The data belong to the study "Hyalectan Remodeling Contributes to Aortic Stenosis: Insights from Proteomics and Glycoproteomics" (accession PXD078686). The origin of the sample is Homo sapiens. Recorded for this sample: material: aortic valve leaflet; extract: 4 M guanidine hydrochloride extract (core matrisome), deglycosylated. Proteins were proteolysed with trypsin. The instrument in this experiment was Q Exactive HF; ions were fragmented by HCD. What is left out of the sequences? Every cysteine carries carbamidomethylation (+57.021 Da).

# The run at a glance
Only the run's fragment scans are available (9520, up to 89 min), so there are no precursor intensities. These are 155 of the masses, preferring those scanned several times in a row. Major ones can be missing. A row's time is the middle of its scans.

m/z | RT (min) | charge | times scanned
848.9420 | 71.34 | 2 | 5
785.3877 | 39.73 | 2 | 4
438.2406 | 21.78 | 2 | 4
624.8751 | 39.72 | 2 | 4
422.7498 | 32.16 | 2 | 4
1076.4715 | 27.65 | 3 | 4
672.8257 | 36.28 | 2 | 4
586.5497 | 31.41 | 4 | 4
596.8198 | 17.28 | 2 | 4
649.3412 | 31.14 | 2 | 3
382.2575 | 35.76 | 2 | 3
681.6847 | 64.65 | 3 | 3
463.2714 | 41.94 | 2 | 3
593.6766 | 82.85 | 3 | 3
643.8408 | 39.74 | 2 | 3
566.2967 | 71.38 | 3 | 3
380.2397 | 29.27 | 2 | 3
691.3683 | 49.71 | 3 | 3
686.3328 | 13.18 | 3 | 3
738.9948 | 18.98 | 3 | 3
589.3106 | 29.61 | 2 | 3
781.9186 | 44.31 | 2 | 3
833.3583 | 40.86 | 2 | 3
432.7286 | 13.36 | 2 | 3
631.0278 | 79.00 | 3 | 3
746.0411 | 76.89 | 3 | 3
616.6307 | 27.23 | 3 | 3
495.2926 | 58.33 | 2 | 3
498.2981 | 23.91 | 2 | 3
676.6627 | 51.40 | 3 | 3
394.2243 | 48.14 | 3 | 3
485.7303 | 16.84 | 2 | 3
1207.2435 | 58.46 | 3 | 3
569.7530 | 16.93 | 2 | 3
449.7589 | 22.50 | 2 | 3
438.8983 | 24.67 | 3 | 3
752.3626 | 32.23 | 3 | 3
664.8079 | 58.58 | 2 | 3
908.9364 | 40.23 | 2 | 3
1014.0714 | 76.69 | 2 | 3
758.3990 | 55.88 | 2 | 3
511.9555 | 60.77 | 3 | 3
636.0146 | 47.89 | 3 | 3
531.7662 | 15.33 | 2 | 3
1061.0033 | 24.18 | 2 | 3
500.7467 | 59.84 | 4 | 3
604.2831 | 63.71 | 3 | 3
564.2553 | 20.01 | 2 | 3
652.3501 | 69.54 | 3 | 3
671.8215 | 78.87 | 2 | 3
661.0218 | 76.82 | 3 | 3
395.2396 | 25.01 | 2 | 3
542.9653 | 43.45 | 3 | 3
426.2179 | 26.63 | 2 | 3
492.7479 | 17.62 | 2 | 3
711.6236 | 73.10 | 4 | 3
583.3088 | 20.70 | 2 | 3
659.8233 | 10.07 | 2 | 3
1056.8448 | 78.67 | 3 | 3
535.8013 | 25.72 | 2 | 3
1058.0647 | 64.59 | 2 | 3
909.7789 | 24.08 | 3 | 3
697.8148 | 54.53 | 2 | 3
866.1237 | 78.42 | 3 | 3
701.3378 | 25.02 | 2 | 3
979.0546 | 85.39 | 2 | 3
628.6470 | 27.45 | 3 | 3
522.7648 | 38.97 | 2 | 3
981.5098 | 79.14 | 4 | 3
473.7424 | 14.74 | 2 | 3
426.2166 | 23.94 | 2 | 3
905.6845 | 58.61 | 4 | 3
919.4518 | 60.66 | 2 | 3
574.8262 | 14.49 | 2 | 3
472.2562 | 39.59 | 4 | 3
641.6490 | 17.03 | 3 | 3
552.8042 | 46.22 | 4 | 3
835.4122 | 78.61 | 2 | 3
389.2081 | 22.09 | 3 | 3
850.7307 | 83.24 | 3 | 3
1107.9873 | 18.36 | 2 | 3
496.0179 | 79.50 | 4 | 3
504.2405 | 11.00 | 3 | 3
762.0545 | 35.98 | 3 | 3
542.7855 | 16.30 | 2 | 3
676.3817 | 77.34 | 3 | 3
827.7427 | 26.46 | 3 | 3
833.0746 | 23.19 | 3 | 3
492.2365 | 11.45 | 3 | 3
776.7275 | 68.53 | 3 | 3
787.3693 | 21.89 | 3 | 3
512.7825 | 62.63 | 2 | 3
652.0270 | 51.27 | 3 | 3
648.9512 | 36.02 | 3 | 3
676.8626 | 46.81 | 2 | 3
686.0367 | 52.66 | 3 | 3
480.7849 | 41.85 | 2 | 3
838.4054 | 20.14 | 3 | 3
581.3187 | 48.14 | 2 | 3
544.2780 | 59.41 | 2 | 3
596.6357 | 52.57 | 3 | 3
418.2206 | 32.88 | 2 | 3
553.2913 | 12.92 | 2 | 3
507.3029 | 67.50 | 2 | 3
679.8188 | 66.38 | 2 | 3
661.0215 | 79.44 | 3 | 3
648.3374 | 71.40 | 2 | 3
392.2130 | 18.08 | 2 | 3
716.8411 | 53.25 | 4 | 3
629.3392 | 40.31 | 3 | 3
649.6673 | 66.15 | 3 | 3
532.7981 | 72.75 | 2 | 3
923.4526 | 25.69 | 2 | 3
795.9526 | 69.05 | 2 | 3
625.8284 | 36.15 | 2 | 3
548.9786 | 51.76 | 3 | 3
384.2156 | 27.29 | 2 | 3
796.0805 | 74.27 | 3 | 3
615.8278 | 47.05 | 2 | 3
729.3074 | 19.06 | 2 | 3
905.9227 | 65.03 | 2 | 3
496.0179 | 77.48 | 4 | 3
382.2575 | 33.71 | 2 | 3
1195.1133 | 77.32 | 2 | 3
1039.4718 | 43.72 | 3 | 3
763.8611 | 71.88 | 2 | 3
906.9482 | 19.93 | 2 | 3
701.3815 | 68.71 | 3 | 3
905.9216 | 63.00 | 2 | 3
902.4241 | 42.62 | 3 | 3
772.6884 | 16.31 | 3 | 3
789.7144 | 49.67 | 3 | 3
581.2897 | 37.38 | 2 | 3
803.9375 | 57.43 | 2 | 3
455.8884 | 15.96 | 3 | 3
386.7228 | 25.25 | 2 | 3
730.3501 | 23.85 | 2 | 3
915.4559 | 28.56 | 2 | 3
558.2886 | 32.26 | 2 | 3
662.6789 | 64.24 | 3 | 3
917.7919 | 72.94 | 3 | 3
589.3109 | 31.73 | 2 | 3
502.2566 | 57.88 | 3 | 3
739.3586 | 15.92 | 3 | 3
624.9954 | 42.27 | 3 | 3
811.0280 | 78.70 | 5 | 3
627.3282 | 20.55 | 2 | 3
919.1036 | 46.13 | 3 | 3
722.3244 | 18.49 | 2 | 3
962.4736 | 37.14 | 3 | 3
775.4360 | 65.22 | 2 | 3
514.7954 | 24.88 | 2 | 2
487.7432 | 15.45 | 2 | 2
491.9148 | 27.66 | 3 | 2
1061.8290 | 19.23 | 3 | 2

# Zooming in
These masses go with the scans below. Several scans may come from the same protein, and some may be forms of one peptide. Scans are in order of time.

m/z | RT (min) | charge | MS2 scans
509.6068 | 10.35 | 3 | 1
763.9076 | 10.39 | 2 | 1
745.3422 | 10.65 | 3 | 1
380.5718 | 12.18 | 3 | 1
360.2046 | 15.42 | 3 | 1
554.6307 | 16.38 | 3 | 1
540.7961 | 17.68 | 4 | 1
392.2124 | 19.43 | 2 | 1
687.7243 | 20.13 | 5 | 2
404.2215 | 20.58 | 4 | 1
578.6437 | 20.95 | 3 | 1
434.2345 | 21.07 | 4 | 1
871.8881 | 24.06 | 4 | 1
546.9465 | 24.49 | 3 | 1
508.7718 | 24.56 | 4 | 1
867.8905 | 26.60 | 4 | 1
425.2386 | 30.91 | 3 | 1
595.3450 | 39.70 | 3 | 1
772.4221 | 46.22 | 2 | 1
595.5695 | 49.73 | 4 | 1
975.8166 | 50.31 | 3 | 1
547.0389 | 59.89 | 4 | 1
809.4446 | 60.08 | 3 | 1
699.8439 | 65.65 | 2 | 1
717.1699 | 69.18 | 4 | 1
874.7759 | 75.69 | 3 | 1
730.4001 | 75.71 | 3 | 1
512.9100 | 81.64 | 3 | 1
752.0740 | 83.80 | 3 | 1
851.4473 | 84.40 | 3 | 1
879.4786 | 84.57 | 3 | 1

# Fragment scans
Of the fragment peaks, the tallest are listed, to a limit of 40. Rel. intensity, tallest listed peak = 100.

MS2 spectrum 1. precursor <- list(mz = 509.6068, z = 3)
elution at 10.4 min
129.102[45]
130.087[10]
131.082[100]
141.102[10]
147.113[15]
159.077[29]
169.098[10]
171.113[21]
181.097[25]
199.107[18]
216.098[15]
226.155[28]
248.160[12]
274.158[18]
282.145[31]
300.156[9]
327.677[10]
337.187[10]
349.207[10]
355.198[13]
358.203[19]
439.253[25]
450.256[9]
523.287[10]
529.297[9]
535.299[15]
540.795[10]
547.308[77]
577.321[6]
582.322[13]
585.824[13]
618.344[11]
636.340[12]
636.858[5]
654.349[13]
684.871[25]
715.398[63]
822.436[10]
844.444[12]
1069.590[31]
Annotation: {"y1-H2O": 129.102, "y1-NH3": 130.087, "a2": 131.082, "int(AP-CO)": 141.102, "y1": 147.113, "b2": 159.077, "int(AP)": 169.098, "int(PT-CO)": 171.113, "int(PT-H2O)": 181.097, "int(PT)": 199.107, "int(PK)": 226.155, "y2": 248.160, "y5²⁺": 274.158, "int(PTT-H2O)": 282.145, "int(PTT)": 300.156, "int(PKE-H2O)": 337.187, "y3": 349.207, "int(PKE)": 355.198, "y7²⁺": 358.203, "y4": 450.256, "int(PKEPA)": 523.287, "y5-H2O": 529.297, "y10²⁺": 535.299, "y5": 547.308, "y11²⁺": 585.824, "y6": 618.344, "y12²⁺": 636.340, "int(PTTPKE)": 654.349, "y13²⁺": 684.871, "y7": 715.398, "y8": 844.444, "y10": 1069.590}
Best candidate: SAPTTPKEPAPTTTK
P(correct): 0.99
From: Proteoglycan 4 (PRG4, Q92954)

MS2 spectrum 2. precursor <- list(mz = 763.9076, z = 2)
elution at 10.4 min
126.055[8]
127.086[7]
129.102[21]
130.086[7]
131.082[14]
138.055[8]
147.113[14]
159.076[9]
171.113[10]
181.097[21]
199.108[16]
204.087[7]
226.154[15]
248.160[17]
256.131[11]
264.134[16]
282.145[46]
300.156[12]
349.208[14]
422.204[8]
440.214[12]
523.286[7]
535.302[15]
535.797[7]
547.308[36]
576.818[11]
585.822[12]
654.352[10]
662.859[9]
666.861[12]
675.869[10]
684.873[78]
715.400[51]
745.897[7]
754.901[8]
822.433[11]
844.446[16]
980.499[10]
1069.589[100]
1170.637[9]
The same neutral mass as scan 1, in a different charge state and at about the same time. The peaks in common include that scan's y3, y5, y7, y8, y10, y10²⁺, y11²⁺ and y13²⁺.
Annotation: {"y1-H2O": 129.102, "y1-NH3": 130.086, "a2": 131.082, "y1": 147.113, "b2": 159.076, "int(PT-CO)": 171.113, "int(PT-H2O)": 181.097, "int(PT)": 199.108, "int(PK)": 226.154, "y2": 248.160, "b3": 256.131, "int(PTT-H2O)": 282.145, "int(PTT)": 300.156, "y3": 349.208, "b5-H2O": 440.214, "int(PKEPA)": 523.286, "y10²⁺": 535.302, "y5": 547.308, "y11-H2O²⁺": 576.818, "y11²⁺": 585.822, "y13-H2O²⁺": 675.869, "y13²⁺": 684.873, "y7": 715.400, "p-H2O²⁺": 754.901, "y8": 844.446, "b10": 980.499, "y10": 1069.589, "y11": 1170.637}
Best candidate: SAPTTPKEPAPTTTK
P(correct): 0.99
From: Proteoglycan 4 (PRG4, Q92954)

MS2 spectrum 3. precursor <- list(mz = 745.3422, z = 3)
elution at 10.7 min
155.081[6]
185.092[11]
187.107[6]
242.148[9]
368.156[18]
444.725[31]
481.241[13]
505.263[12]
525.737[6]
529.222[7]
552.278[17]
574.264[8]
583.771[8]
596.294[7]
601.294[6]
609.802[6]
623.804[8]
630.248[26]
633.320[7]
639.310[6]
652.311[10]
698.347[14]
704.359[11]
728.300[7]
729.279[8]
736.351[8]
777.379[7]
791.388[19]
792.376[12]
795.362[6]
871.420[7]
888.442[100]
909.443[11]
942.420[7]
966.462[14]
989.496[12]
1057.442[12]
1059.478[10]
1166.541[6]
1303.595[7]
Annotation: {"int(PS)": 185.092, "b3": 368.156, "y8²⁺": 444.725, "b4": 481.241, "y4": 505.263, "b10²⁺": 529.222, "b5": 552.278, "y5": 633.320, "b6": 639.310, "y6": 704.359, "y7": 791.388, "b8-H2O": 795.362, "y8-NH3": 871.420, "y8": 888.442, "b9": 942.420, "y9": 989.496, "b10": 1057.442}
Best candidate: TEHLASSSEDSTTPSAQTQEK
P(correct): 0.99
From: Kininogen-1 (KNG1, P01042)

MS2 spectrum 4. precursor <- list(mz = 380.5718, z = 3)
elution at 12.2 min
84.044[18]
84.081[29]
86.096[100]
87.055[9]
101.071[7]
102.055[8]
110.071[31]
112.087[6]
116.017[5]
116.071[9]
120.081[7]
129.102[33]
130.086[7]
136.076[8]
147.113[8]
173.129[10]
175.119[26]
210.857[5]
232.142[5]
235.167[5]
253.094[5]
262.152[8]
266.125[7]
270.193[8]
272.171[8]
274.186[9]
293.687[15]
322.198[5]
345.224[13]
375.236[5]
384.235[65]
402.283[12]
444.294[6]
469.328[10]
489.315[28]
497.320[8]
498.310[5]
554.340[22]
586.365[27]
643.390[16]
Annotation: {"imm K-NH3": 84.081, "imm L/I": 86.096, "imm N": 87.055, "imm R-NH3": 112.087, "y1": 175.119, "b2": 270.193, "y2": 274.186, "y5²⁺": 293.687, "y6²⁺": 322.198, "b3": 384.235, "y3": 402.283, "a4": 469.328, "y4": 489.315, "b4": 497.320, "b5": 554.340, "y5": 586.365, "y6": 643.390}
Best candidate: RLNIGPSKVR
P(correct): 0.99
From: Collagen alpha-3(VI) chain (COL6A3, P12111)

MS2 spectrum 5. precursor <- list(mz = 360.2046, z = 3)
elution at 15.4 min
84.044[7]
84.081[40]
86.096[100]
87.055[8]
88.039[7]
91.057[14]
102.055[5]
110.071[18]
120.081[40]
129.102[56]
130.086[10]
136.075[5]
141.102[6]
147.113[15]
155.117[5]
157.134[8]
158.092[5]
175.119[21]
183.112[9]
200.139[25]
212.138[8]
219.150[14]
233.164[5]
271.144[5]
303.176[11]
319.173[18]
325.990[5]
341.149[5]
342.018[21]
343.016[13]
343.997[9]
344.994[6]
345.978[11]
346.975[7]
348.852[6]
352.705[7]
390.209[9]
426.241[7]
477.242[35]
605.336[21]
Annotation: {"imm K-NH3": 84.081, "imm L/I": 86.096, "a1": 87.055, "imm F": 120.081, "y1-NH3": 158.092, "y1": 175.119, "a2": 200.139, "y3": 319.173, "y7²⁺": 352.705, "y4": 390.209, "y8²⁺": 426.241, "y5": 477.242, "y6": 605.336}
Best candidate: NLFVKSAGSR
P(correct): 0.99
From: Collagen alpha-3(VI) chain (COL6A3, P12111)

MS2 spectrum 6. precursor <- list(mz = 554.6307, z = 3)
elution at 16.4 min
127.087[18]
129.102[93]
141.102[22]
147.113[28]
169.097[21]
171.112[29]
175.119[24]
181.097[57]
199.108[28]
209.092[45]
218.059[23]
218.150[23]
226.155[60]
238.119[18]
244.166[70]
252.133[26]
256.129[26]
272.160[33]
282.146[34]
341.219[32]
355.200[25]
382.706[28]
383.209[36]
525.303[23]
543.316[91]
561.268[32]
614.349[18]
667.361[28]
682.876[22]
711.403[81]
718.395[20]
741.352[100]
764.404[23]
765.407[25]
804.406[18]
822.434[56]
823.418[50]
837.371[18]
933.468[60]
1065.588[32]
Annotation: {"y1-H2O": 129.102, "int(PA-CO)": 141.102, "y1": 147.113, "int(PA)": 169.097, "a2": 199.108, "b2-H2O": 209.092, "y2-H2O": 226.155, "y2": 244.166, "y5²⁺": 272.160, "int(PKE)": 355.200, "y5-H2O": 525.303, "y5": 543.316, "y6": 614.349, "y13²⁺": 682.876, "y7": 711.403, "y14²⁺": 718.395, "b8": 822.434, "y8-NH3": 823.418, "b9-H2O": 933.468, "y10": 1065.588}
Best candidate: EPAPTTPKEPAPTTPK
P(correct): 0.99
From: Proteoglycan 4 (PRG4, Q92954)

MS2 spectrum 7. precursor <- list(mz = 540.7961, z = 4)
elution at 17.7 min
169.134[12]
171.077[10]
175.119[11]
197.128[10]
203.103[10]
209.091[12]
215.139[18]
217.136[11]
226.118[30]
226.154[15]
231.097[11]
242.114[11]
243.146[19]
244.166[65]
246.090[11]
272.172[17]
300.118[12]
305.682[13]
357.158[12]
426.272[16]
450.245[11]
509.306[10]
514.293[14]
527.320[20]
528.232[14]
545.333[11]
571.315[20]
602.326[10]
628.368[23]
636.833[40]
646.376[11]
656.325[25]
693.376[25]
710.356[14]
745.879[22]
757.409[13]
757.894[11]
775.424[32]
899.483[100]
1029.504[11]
Annotation: {"int(TI-H2O)": 197.128, "int(TT)": 203.103, "int(TI)": 215.139, "y2-H2O": 226.154, "int(TE)": 231.097, "int(NK)": 243.146, "y2": 244.166, "int(MN)": 246.090, "b4-H2O": 426.272, "y8²⁺": 450.245, "y9²⁺": 514.293, "b5-H2O": 527.320, "int(PEETA)": 528.232, "b5": 545.333, "y10²⁺": 571.315, "b6-H2O": 628.368, "y11²⁺": 636.833, "b6": 646.376, "int(PEETAK)": 656.325, "y12²⁺": 693.376, "b7-H2O": 757.409, "y13²⁺": 757.894, "b7": 775.424, "y8": 899.483}
Best candidate: KTITTTEIMNKPEETAKPK
P(correct): 0.90
From: Proteoglycan 4 (PRG4, Q92954)

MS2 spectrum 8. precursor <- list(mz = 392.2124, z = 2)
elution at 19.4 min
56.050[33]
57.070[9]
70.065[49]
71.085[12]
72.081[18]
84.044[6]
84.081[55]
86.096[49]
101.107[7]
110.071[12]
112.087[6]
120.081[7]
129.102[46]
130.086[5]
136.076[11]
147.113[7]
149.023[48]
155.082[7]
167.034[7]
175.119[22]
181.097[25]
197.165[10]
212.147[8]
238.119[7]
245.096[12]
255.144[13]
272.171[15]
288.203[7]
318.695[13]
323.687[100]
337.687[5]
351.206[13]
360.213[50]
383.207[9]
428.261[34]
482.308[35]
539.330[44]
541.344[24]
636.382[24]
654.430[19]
Annotation: {"imm P": 70.065, "imm L/I": 86.096, "imm R-NH3": 112.087, "y1": 175.119, "b2-CH4SO": 181.097, "b3-CH4SO": 238.119, "b2": 245.096, "y2-NH3": 255.144, "y2": 272.171, "y6²⁺": 318.695, "p-CH4SO²⁺": 360.213, "p-H2O²⁺": 383.207, "y4": 482.308, "y5": 539.330, "y6": 636.382}
Best candidate: M[Oxidation]PGPLPR
P(correct): 0.99
From: Fibromodulin (FMOD, Q06828)

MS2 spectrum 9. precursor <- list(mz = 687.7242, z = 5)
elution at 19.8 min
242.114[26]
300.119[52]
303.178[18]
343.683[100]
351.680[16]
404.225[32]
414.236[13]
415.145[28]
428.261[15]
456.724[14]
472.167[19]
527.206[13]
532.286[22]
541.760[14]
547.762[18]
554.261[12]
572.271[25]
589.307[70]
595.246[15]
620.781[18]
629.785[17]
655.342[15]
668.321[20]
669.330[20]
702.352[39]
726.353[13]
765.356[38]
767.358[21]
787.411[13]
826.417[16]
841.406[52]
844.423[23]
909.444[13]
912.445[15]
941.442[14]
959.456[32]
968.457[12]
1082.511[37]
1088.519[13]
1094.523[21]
Annotation: none
Best candidate: no confident match

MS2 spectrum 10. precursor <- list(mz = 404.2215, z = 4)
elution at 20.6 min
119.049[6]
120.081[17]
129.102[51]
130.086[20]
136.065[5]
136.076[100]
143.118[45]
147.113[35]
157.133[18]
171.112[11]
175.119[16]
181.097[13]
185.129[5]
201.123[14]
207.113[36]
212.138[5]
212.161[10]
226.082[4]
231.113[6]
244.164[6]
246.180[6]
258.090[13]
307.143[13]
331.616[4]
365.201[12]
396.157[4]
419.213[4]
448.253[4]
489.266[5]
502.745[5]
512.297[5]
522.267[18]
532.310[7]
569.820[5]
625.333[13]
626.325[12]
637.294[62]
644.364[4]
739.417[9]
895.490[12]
Annotation: {"y1-H2O": 129.102, "y1-NH3": 130.086, "imm Y": 136.076, "y1": 147.113, "a2": 157.133, "b2": 185.129, "y2": 246.180, "y8²⁺": 448.253, "y4": 489.266, "y9²⁺": 512.297, "y10²⁺": 569.820, "y11-NH3²⁺": 625.333, "y5": 626.325, "y6": 739.417, "y8": 895.490}
Best candidate: LAYQDKGVLHNEVK
P(correct): 0.99
From: Proteoglycan 4 (PRG4, Q92954)

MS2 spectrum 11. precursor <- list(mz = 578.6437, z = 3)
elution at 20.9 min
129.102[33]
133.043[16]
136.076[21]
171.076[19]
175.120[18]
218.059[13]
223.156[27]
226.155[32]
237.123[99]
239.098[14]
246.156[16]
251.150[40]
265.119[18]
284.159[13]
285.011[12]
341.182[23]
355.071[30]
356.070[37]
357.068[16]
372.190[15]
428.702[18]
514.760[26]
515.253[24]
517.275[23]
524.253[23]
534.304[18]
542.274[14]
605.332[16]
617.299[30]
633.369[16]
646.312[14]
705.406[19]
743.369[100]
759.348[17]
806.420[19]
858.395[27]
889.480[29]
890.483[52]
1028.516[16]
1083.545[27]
Annotation: {"y1": 175.120, "a2": 223.156, "y2": 246.156, "b2": 251.150, "int(PKD)": 341.182, "y7²⁺": 372.190, "y5": 517.275, "b5-H2O": 534.304, "y10²⁺": 542.274, "b6-H2O": 633.369, "y6": 646.312, "y7": 743.369, "y8": 858.395, "y10": 1083.545}
Best candidate: HLVTTVPKDPEAAEAR
P(correct): 0.99
From: Versican core protein (VCAN, P13611)

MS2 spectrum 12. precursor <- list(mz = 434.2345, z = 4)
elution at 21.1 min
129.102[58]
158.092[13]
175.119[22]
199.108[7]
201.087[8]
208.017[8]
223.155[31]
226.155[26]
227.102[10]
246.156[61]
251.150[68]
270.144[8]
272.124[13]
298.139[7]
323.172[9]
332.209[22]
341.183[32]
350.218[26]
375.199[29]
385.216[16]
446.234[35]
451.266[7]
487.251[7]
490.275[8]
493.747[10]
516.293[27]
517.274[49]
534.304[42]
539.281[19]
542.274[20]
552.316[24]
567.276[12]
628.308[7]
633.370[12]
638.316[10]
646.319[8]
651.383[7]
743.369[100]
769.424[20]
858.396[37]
The same neutral mass as scan 11, at another charge and at about the same time. Shared peaks include scan 11's b2, y1, y2, y5, y6, y7, y8 and y10²⁺.
Annotation: {"y1-NH3": 158.092, "y1": 175.119, "int(PE-CO)": 199.108, "int(EA)": 201.087, "a2": 223.155, "int(PK)": 226.155, "int(PE)": 227.102, "y2": 246.156, "b2": 251.150, "int(EAA)": 272.124, "int(PEA)": 298.139, "b3-H2O": 332.209, "int(PKD)": 341.183, "b3": 350.218, "y3": 375.199, "y4": 446.234, "b4": 451.266, "y9²⁺": 493.747, "y5": 517.274, "b5-H2O": 534.304, "y10²⁺": 542.274, "b5": 552.316, "int(PKDPE)": 567.276, "y6-H2O": 628.308, "b6-H2O": 633.370, "int(PKDPEA)": 638.316, "y6": 646.319, "b6": 651.383, "y7": 743.369, "y8": 858.396}
Best candidate: HLVTTVPKDPEAAEAR
P(correct): 0.99
From: Versican core protein (VCAN, P13611)

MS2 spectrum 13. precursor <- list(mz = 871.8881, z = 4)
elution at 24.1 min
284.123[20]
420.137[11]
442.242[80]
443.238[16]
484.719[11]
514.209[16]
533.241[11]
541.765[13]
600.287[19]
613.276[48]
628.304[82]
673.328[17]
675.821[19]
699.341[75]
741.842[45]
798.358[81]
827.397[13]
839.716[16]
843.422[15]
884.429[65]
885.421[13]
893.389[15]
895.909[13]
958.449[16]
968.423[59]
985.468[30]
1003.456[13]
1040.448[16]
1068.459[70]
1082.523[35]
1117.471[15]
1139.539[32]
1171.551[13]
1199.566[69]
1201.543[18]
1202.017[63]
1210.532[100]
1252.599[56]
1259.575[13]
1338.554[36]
Annotation: {"int(EGP)": 284.123, "y4": 442.242, "b10²⁺": 484.719, "b5": 514.209, "b11²⁺": 533.241, "y11²⁺": 541.765, "b6": 613.276, "y6": 628.304, "y7": 699.341, "b8": 798.358, "y8": 827.397, "y26³⁺": 839.716, "y9": 884.429, "b9-H2O": 893.389, "b10": 968.423, "y10": 985.468, "y21²⁺": 1003.456, "b22²⁺": 1068.459, "y11": 1082.523, "y12": 1139.539, "y25-H2O²⁺": 1201.543, "b25²⁺": 1202.017, "y25²⁺": 1210.532, "y13": 1252.599}
Best candidate: GDFGHVGQP[Oxidation]GPP[Oxidation]GEDGERGAEGPP[Oxidation]GPTGQAGEP[Oxidation]GPR
P(correct): 0.35
From: Collagen alpha-3(V) chain (COL5A3, P25940), if the peptide is right

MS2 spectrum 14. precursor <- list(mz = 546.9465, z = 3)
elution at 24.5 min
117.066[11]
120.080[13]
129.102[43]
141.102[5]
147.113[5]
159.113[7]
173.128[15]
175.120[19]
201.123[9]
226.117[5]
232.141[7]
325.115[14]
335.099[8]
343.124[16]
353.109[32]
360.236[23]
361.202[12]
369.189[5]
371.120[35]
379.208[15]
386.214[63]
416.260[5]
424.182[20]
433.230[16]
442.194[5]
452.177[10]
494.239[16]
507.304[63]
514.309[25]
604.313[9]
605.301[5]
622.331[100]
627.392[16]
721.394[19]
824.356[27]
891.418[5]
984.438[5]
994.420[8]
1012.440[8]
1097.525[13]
Annotation: {"imm F": 120.080, "y1": 175.120, "y3-NH3": 369.189, "y3": 386.214, "y4": 514.309, "y5": 627.392, "b6": 824.356, "a8": 984.438, "b8-H2O": 994.420, "b8": 1012.440}
Best candidate: FREFEDSTLKPNR
P(correct): 0.90
From: Versican core protein (VCAN, P13611)

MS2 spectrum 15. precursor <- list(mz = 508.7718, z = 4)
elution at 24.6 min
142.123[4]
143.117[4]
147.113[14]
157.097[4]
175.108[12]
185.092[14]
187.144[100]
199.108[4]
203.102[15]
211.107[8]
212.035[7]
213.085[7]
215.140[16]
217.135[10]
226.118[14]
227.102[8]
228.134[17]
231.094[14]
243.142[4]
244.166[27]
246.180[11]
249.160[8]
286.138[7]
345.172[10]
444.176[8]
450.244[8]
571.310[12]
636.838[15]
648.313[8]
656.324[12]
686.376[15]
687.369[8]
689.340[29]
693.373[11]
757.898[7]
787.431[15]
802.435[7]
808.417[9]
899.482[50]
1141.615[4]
Compared with scan 7, this peptide measures about 128.10 Da lighter. The peaks in common include scan 7's y2, y8, y8²⁺, y10²⁺, y11²⁺, y12²⁺ and y13²⁺.
Annotation: {"y1": 147.113, "int(TT-CO)": 175.108, "int(TT-H2O)": 185.092, "a2": 187.144, "int(PE-CO)": 199.108, "int(TT)": 203.102, "b2": 215.140, "int(PE)": 227.102, "y2": 244.166, "y8²⁺": 450.244, "y10²⁺": 571.310, "y11²⁺": 636.838, "int(PEETAK)": 656.324, "y12²⁺": 693.373, "y13²⁺": 757.898, "y7": 802.435, "y14²⁺": 808.417, "y8": 899.482, "y10": 1141.615}
Best candidate: TITTTEIMNKPEETAKPK
P(correct): 0.99
From: Proteoglycan 4 (PRG4, Q92954)

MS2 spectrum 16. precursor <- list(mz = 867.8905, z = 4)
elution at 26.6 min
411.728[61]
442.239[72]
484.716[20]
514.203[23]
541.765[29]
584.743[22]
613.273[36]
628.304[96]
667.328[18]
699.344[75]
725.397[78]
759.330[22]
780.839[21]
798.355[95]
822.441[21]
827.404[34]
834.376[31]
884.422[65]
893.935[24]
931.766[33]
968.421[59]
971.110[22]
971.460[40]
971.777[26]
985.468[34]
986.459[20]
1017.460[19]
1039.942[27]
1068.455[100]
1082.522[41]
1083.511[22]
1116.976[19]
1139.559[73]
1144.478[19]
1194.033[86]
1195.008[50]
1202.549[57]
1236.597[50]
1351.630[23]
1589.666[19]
Annotation: {"y4": 442.239, "b10²⁺": 484.716, "b5": 514.203, "y11²⁺": 541.765, "b6": 613.273, "y6": 628.304, "y14²⁺": 667.328, "y7": 699.344, "b8": 798.355, "y8": 827.404, "y26³⁺": 834.376, "y9": 884.422, "y19-NH3²⁺": 893.935, "b10": 968.421, "y10": 985.468, "y21-H2O²⁺": 986.459, "b21²⁺": 1039.942, "b22²⁺": 1068.455, "y11": 1082.522, "b23²⁺": 1116.976, "y12": 1139.559, "b25²⁺": 1194.033, "y25²⁺": 1202.549, "y13": 1236.597}
Best candidate: GDFGHVGQP[Oxidation]GPP[Oxidation]GEDGERGAEGPPGPTGQAGEP[Oxidation]GPR
P(correct): 0.35
From: Collagen alpha-3(V) chain (COL5A3, P25940), if the peptide is right

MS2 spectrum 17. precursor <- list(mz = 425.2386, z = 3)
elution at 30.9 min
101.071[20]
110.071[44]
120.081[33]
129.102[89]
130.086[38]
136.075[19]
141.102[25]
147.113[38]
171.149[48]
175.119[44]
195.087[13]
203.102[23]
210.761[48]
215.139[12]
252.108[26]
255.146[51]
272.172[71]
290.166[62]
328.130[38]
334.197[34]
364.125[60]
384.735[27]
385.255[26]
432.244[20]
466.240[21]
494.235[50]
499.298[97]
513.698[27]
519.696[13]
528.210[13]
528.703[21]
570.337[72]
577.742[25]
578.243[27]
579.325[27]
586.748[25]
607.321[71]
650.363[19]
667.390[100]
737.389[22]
Annotation: {"imm H": 110.071, "y1": 175.119, "int(GH)": 195.087, "a2": 215.139, "int(GHG)": 252.108, "y2-NH3": 255.146, "y2": 272.172, "y6²⁺": 334.197, "y3": 385.255, "a5": 466.240, "b5": 494.235, "y4": 499.298, "y5": 570.337, "a6": 579.325, "b6": 607.321, "y6-NH3": 650.363, "y6": 667.390}
Best candidate: LEGHGLPANLPR
P(correct): 0.99
From: EH domain-containing protein 2 (EHD2, Q9NZN4)

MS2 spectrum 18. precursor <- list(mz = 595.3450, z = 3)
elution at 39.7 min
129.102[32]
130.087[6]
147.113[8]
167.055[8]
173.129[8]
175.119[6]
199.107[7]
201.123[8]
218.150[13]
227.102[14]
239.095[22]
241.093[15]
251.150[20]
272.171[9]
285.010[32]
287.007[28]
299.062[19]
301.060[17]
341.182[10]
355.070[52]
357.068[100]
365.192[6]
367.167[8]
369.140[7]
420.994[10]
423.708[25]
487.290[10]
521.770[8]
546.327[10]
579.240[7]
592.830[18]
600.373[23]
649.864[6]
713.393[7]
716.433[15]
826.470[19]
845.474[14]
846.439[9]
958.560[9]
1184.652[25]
Annotation: {"y1-H2O": 129.102, "y1-NH3": 130.087, "y1": 147.113, "b2-NH3": 199.107, "y2-NH3": 201.123, "y2": 218.150, "b5": 487.290, "y5": 546.327, "y11²⁺": 592.830, "b6": 600.373, "y7": 716.433, "b8": 826.470, "y8": 845.474, "y9": 958.560, "y11": 1184.652}
Best candidate: KSATVIPEIEGIKAEAK
P(correct): 0.99
From: Versican core protein (VCAN, P13611)

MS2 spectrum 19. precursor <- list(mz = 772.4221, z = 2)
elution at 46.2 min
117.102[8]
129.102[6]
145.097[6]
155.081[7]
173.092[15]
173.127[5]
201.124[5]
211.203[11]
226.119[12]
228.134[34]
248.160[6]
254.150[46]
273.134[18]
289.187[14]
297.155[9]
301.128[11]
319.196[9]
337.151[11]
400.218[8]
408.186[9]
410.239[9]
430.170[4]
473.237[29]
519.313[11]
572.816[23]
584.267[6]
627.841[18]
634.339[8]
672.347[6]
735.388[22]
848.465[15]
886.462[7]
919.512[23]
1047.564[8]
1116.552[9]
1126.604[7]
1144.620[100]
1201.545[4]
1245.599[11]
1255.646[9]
Annotation: {"y1-H2O": 129.102, "a2": 145.097, "b2-H2O": 155.081, "b2": 173.092, "int(TV-CO)": 173.127, "int(TV)": 201.124, "int(QP)": 226.119, "int(VQ)": 228.134, "y2": 248.160, "b3-H2O": 254.150, "int(PQA)": 297.155, "y3": 319.196, "b4": 400.218, "int(PQAI)": 410.239, "y5": 519.313, "y11²⁺": 572.816, "y12-H2O²⁺": 627.841, "y6": 634.339, "y7": 735.388, "y8": 848.465, "y9": 919.512, "y10": 1047.564, "y11-H2O": 1126.604, "y11": 1144.620, "y12-NH3": 1255.646}
Best candidate: ATVQPQAITDSLATK
P(correct): 0.99
From: Versican core protein (VCAN, P13611)
Apparently also in the isolation window: NWETEITAQPDGGK (2+, m/z 773.36): b2 301.128, b3 430.170, y5 473.237, y9 886.462, y11 1116.552, y12 1245.599

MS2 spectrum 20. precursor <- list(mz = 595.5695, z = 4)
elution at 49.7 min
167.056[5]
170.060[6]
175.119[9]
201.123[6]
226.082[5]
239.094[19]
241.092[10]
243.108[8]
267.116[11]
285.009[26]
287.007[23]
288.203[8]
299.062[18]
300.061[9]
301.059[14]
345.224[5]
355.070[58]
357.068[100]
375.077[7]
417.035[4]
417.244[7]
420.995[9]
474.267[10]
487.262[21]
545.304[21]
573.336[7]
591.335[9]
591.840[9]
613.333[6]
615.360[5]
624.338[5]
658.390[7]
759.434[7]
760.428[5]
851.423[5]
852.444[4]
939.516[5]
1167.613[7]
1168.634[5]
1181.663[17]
Annotation: {"y1": 175.119, "y4": 487.262, "y10²⁺": 591.335, "y10²⁺+i": 591.840, "y5": 615.360, "y10": 1181.663}
Best candidate: WSTQASSVTHLPIENLKPNTR
P(correct): 0.60
From: Fibronectin type III domain-containing protein 1 (FNDC1, Q4ZHG4), if the peptide is right

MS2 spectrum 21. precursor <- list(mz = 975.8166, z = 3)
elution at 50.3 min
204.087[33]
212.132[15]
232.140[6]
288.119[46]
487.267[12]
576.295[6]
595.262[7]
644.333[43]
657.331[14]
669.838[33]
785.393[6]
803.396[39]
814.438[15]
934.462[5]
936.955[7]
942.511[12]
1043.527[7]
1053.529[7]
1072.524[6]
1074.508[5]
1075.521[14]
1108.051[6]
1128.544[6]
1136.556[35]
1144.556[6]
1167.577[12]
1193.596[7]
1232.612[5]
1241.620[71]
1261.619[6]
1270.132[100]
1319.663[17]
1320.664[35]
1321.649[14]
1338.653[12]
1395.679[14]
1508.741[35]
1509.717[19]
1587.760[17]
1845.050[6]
Annotation: {"y2": 232.140, "b3": 288.119, "y6": 644.333, "y13²⁺": 669.838, "b17-H2O²⁺": 785.393, "y16²⁺": 803.396, "y8": 814.438, "y19²⁺": 936.955, "y9": 942.511, "y21²⁺": 1043.527, "b11": 1053.529, "y22²⁺": 1108.051, "y11": 1128.544, "y23²⁺": 1136.556, "y25-H2O²⁺": 1232.612, "y12": 1241.620, "y26-NH3²⁺": 1261.619, "y26²⁺": 1270.132, "y27²⁺": 1319.663, "b14": 1320.664, "y13-NH3": 1321.649, "y13": 1338.653, "y14": 1395.679, "y15": 1508.741, "b17": 1587.760}
Best candidate: TGEVGPLGERGPP[Oxidation]GPP[Oxidation]GPP[Oxidation]GEQGLP[Oxidation]GLEGR
P(correct): 0.55
Next best: TGEVGPLGERGPP[Oxidation]GPP[Oxidation]GP[Oxidation]PGEQGLP[Oxidation]GLEGR (0.10)
Too few site-determining ions to place the modification firmly.
From: Collagen alpha-3(V) chain (COL5A3, P25940), if the peptide is right

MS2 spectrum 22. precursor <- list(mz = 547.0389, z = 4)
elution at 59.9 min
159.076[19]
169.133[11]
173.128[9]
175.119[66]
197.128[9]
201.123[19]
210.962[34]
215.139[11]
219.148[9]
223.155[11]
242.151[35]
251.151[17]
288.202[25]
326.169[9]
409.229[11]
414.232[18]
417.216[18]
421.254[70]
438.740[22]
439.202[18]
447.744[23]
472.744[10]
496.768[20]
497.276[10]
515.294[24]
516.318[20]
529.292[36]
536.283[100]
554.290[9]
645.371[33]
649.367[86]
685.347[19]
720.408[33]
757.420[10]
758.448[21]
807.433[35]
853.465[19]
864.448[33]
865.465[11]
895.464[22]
Annotation: {"int(SA)": 159.076, "y1": 175.119, "b4²⁺": 251.151, "int(PLD)": 326.169, "y3": 421.254, "b9²⁺": 472.744, "b10²⁺": 529.292, "y4": 536.283, "y5": 649.367, "y6": 720.408, "y7": 807.433, "y8": 864.448}
Best candidate: KM[Oxidation]KPLDGSALYTGSALDFVR
P(correct): 0.99
From: Collagen alpha-3(VI) chain (COL6A3, P12111)

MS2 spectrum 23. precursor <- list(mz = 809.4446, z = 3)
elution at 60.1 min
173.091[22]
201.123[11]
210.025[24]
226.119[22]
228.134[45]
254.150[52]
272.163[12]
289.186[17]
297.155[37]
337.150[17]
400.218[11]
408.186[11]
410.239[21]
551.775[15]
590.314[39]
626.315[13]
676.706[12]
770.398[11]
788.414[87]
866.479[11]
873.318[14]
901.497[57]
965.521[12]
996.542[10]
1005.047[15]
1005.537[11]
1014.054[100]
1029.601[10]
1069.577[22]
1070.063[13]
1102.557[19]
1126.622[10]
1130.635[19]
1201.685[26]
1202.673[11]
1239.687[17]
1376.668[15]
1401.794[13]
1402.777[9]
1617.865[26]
Relative to scan 19, this peptide measures about 882.48 Da heavier. Recurring here: scan 19's b2 and b4. Shifted by that mass, divided by the ion's charge: that scan's y2 to 1130.635 (y11 here), y3 to 1201.685 (y12 here), y5 to 1401.794 (y14 here), y7 to 1617.865 (y16 here), y11²⁺ to 1014.054 (y20²⁺ here).
Annotation: {"b2": 173.091, "int(TV)": 201.123, "int(QP)": 226.119, "int(VQ)": 228.134, "b3-H2O": 254.150, "b3": 272.163, "int(PQA)": 297.155, "b4": 400.218, "int(PQAI)": 410.239, "y6": 590.314, "int(PQAITD)": 626.315, "y8-H2O": 770.398, "y8": 788.414, "y9": 901.497, "y19²⁺": 965.521, "y20-H2O²⁺": 1005.047, "y20-NH3²⁺": 1005.537, "y20²⁺": 1014.054, "y10": 1029.601, "y21-NH3²⁺": 1069.577, "y11": 1130.635, "y12": 1201.685, "y14": 1401.794, "y16": 1617.865}
Best candidate: ATVQPQAITDSLATKLPTPTGSTK
P(correct): 0.99
From: Versican core protein (VCAN, P13611)

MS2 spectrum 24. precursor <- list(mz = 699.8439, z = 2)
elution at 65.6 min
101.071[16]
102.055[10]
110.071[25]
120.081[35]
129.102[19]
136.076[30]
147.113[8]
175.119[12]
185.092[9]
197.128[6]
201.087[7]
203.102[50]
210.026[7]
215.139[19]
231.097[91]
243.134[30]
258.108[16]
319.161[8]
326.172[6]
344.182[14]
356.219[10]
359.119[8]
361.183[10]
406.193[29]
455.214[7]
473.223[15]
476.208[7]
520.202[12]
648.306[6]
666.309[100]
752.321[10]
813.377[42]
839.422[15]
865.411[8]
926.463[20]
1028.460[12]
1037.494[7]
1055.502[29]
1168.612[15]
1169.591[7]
Annotation: {"imm E": 102.055, "imm F": 120.081, "y1-H2O": 129.102, "imm Y": 136.076, "y1": 147.113, "a2": 203.102, "int(EI-CO)": 215.139, "b2": 231.097, "int(EI)": 243.134, "y3": 319.161, "b3-H2O": 326.172, "b3": 344.182, "int(IEL)": 356.219, "y4": 406.193, "b4-H2O": 455.214, "b4": 473.223, "int(PYSGD)": 520.202, "y6": 666.309, "y7": 813.377, "y8": 926.463, "y9-H2O": 1037.494, "y9": 1055.502}
Best candidate: TEIELFPYSGDK
P(correct): 0.99
From: Versican core protein (VCAN, P13611)

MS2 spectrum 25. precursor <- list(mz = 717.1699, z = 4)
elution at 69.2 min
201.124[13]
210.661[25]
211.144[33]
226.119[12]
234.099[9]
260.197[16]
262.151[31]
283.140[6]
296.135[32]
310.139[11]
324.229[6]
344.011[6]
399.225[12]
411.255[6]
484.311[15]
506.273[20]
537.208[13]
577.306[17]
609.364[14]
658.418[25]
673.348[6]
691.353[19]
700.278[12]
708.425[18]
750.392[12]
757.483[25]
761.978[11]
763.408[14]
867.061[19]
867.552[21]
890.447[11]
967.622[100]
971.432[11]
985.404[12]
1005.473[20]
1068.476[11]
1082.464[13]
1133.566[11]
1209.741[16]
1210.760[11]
Annotation: {"int(LS)": 201.124, "int(PL)": 211.144, "y2": 260.197, "b3": 296.135, "int(PIL)": 324.229, "int(VGLE)": 399.225, "y9²⁺": 484.311, "b5": 506.273, "b6": 577.306, "int(PLVGLE)": 609.364, "y6": 658.418, "b7-H2O": 673.348, "b7": 691.353, "y7": 757.483, "y15²⁺": 761.978, "b15-H2O²⁺": 763.408, "y17²⁺": 867.061, "b9": 890.447, "y9": 967.622, "b10": 1005.473, "b11": 1133.566, "y12": 1209.741}
Best candidate: HGTPLANAQDKPILSLGGKPLVGLEVIK
P(correct): 0.90
From: Fibronectin type III domain-containing protein 1 (FNDC1, Q4ZHG4)

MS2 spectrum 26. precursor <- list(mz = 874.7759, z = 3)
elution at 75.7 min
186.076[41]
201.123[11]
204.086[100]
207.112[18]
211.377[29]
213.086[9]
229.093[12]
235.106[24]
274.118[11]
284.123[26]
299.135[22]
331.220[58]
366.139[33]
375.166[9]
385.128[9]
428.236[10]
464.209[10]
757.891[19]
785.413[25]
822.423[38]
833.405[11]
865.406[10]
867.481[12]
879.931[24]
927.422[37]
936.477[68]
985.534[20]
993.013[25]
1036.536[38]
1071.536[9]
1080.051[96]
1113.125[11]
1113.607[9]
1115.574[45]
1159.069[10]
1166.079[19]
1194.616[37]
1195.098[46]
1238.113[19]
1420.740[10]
Annotation: {"int(SI)": 201.123, "a2": 207.112, "b2": 235.106, "b3-H2O": 274.118, "y2": 331.220, "b4-H2O": 375.166, "y3-H2O": 428.236, "b5": 464.209, "y14²⁺": 757.891, "y15²⁺": 822.423, "y16²⁺": 879.931, "y17²⁺": 936.477, "y18²⁺": 993.013, "y19²⁺": 1036.536, "y20-NH3²⁺": 1071.536, "y20²⁺": 1080.051, "y21²⁺": 1115.574, "y22²⁺": 1166.079, "y23²⁺": 1194.616, "y24²⁺": 1238.113}
Best candidate: FSGTASSIIDEGLGEVGTVNEIDRR
P(correct): 0.99
From: Versican core protein (VCAN, P13611)

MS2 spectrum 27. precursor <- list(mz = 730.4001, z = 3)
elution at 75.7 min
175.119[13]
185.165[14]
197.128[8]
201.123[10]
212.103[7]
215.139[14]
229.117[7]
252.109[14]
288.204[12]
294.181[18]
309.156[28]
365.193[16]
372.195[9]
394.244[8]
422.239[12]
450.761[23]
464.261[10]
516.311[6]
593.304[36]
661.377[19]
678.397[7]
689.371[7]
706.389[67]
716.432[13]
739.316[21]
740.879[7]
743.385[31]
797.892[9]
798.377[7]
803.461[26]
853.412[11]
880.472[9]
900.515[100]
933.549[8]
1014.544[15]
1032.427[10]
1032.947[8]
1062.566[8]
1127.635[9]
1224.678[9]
Annotation: {"y1": 175.119, "a2": 185.165, "y2": 288.204, "y7": 880.472}
Best candidate: VIGGLLAGQTYHVAVVCYLR
P(correct): 0.60
From: Collagen alpha-3(VI) chain (COL6A3, P12111), if the peptide is right

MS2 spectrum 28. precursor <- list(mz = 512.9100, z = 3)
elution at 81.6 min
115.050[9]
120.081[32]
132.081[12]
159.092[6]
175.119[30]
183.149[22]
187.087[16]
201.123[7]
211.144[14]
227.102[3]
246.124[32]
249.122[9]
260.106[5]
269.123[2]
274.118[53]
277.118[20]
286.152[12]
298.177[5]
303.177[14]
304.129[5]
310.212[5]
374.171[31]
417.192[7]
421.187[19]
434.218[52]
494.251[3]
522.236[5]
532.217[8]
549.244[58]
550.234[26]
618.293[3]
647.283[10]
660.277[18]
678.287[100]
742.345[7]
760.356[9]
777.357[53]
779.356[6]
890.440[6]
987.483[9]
Annotation: {"imm F": 120.081, "imm W": 159.092, "y1": 175.119, "int(PL-CO)": 183.149, "int(PL)": 211.144, "int(EP)": 227.102, "a2": 246.124, "int(FE-CO)": 249.122, "int(MQ)": 260.106, "b2": 274.118, "int(FE)": 277.118, "y2-NH3": 286.152, "y2": 303.177, "int(PLV)": 310.212, "int(FEP)": 374.171, "y3-NH3": 417.192, "b3": 421.187, "y3": 434.218, "y8²⁺": 494.251, "a4": 522.236, "b4-H2O": 532.217, "y4": 549.244, "b4": 550.234, "b5": 647.283, "y5-H2O": 660.277, "y5": 678.287, "y6": 777.357, "y7": 890.440, "y8": 987.483}
Best candidate: SWFEPLVEDMQR
P(correct): 0.99
From: Apolipoprotein E (APOE, P02649)

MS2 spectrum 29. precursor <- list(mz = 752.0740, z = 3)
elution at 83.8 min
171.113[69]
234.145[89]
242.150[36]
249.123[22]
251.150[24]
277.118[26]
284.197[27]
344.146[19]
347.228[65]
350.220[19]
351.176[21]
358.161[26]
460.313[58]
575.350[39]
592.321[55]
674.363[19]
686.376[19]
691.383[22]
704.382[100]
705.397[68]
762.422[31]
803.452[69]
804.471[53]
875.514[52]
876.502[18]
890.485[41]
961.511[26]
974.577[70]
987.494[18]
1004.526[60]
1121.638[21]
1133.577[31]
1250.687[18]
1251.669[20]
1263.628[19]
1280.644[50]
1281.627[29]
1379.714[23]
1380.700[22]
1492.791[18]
Annotation: {"b2": 171.113, "y2": 234.145, "int(LQ)": 242.150, "int(FE-CO)": 249.123, "int(HL)": 251.150, "int(FE)": 277.118, "b3": 284.197, "int(VED)": 344.146, "y3": 347.228, "int(VHL)": 350.220, "int(NVH)": 351.176, "int(EDI)": 358.161, "y4": 460.313, "b12-NH3²⁺": 674.363, "y6-H2O": 686.376, "y6": 704.382, "b7": 762.422, "y7": 803.452, "b8": 875.514, "y8": 890.485, "b9": 974.577, "y9-NH3": 987.494, "y9": 1004.526, "b10": 1121.638, "y10": 1133.577, "b11": 1250.687, "y11-NH3": 1263.628, "y11": 1280.644, "y12": 1379.714, "y13": 1492.791}
Best candidate: GLLQNVHLVFENSVEDILSK
P(correct): 0.99
From: Thrombospondin-2 (THBS2, P35442)

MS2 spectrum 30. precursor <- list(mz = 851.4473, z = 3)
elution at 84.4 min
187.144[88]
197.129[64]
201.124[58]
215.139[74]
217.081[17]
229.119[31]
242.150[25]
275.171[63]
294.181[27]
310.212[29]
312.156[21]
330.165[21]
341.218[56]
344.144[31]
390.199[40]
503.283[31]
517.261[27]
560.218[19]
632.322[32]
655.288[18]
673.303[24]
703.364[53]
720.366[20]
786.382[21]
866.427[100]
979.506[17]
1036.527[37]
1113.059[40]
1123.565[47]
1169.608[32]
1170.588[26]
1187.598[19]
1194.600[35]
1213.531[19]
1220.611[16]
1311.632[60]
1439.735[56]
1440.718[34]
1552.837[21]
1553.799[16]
Annotation: {"a2": 187.144, "b2-H2O": 197.129, "y2-NH3": 201.124, "b2": 215.139, "int(SE)": 217.081, "int(LD)": 229.119, "y3": 275.171, "b3-H2O": 310.212, "int(LSE-H2O)": 312.156, "int(LSE)": 330.165, "int(LDD)": 344.144, "y4": 390.199, "y5": 503.283, "y6": 632.322, "y7": 703.364, "y8": 866.427, "y9": 979.506, "y10": 1036.527, "y11": 1123.565, "y12": 1194.600, "b15-H2O": 1553.799}
Best candidate: LTLSELDDIIKN[Deamidated]ASGIYAEIDGAK at M+2
P(correct): 0.75
Next best: LTLSELDDIIKNASGIYAEIDGAK at M+3 (0.15)
A deamidated peptide is hard to tell from a heavier isotope of the unmodified one.
From: Laminin subunit alpha-4 (LAMA4, Q16363)

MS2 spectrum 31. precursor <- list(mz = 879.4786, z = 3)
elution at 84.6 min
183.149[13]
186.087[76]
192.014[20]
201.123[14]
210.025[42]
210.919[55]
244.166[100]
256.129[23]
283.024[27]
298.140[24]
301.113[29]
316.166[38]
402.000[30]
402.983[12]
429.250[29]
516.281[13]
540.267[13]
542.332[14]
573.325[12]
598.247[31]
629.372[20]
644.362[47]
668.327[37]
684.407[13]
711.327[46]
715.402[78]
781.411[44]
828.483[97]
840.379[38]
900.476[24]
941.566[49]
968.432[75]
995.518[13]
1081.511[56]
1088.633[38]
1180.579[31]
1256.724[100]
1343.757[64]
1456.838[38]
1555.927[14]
Annotation: {"b2": 186.087, "int(LS)": 201.123, "y2": 244.166, "int(SPA)": 256.129, "int(PAE)": 298.140, "b3": 301.113, "int(PAF)": 316.166, "int(PAFI)": 429.250, "int(PAELE)": 540.267, "int(PAFIL)": 542.332, "y5": 573.325, "b6": 598.247, "y6": 644.362, "int(PAELEQ)": 668.327, "b7": 711.327, "y7": 715.402, "y8": 828.483, "b8": 840.379, "y9": 941.566, "b9": 968.432, "b10": 1081.511, "y10": 1088.633, "b11": 1180.579, "y12": 1256.724, "y13": 1343.757, "y14": 1456.838}
Best candidate: NADPAELEQIVLSPAFILAAESLPK
P(correct): 0.99
From: Collagen alpha-3(VI) chain (COL6A3, P12111)

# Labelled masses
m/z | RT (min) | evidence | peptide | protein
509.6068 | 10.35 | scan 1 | SAPTTPKEPAPTTTK | PRG4
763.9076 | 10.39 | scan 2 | SAPTTPKEPAPTTTK | PRG4
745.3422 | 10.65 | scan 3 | TEHLASSSEDSTTPSAQTQEK | KNG1
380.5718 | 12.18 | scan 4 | RLNIGPSKVR | COL6A3
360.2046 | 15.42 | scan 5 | NLFVKSAGSR | COL6A3
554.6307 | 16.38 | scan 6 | EPAPTTPKEPAPTTPK | PRG4
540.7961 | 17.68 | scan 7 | KTITTTEIMNKPEETAKPK | PRG4
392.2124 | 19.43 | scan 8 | M[Oxidation]PGPLPR | FMOD
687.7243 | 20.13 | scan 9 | not assigned | -
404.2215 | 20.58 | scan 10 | LAYQDKGVLHNEVK | PRG4
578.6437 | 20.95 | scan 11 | HLVTTVPKDPEAAEAR | VCAN
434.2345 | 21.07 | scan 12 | HLVTTVPKDPEAAEAR | VCAN
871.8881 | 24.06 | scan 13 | GDFGHVGQP[Oxidation]GPP[Oxidation]GEDGERGAEGPP[Oxidation]GPTGQAGEP[Oxidation]GPR (only a guess) | COL5A3, if the peptide is right
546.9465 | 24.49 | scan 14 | FREFEDSTLKPNR | VCAN
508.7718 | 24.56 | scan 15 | TITTTEIMNKPEETAKPK | PRG4
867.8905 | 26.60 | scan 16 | GDFGHVGQP[Oxidation]GPP[Oxidation]GEDGERGAEGPPGPTGQAGEP[Oxidation]GPR (only a guess) | COL5A3, if the peptide is right
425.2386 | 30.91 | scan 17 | LEGHGLPANLPR | EHD2
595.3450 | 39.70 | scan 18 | KSATVIPEIEGIKAEAK | VCAN
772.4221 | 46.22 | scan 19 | ATVQPQAITDSLATK | VCAN
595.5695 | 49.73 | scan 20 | WSTQASSVTHLPIENLKPNTR (uncertain) | FNDC1, if the peptide is right
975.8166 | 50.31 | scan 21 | TGEVGPLGERGPP[Oxidation]GPP[Oxidation]GPP[Oxidation]GEQGLP[Oxidation]GLEGR (uncertain) | COL5A3, if the peptide is right
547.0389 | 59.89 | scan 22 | KM[Oxidation]KPLDGSALYTGSALDFVR | COL6A3
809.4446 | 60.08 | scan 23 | ATVQPQAITDSLATKLPTPTGSTK | VCAN
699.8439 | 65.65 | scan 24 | TEIELFPYSGDK | VCAN
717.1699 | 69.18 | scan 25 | HGTPLANAQDKPILSLGGKPLVGLEVIK | FNDC1
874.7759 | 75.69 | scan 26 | FSGTASSIIDEGLGEVGTVNEIDRR | VCAN
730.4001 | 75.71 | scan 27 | VIGGLLAGQTYHVAVVCYLR (uncertain) | COL6A3, if the peptide is right
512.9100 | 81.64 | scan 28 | SWFEPLVEDMQR | APOE
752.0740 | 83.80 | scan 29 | GLLQNVHLVFENSVEDILSK | THBS2
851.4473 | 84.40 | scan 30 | LTLSELDDIIKN[Deamidated]ASGIYAEIDGAK at M+2 (uncertain) | LAMA4
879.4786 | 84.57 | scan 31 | NADPAELEQIVLSPAFILAAESLPK | COL6A3

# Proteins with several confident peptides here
- Scans 1, 2, 6, 7, 10 and 15: 5 peptides of Proteoglycan 4 (PRG4, Q92954). These scans cover residues 373-387, 559-574, 990-1008 and 1325-1338 of its 1404 residues.
- Scans 4, 5, 22 and 31: 4 peptides of Collagen alpha-3(VI) chain (COL6A3, P12111). These scans cover residues 514-533, 977-1001, 1465-1474 and 1526-1535 of its 3177 residues. Scan 27 may belong here too.
- Scans 11, 12, 14, 18, 19, 23, 24 and 26: 7 peptides of Versican core protein (VCAN, P13611). These scans cover residues 408-431, 651-662, 1415-1430, 2033-2057, 2524-2536 and 2698-2714 of its 3396 residues.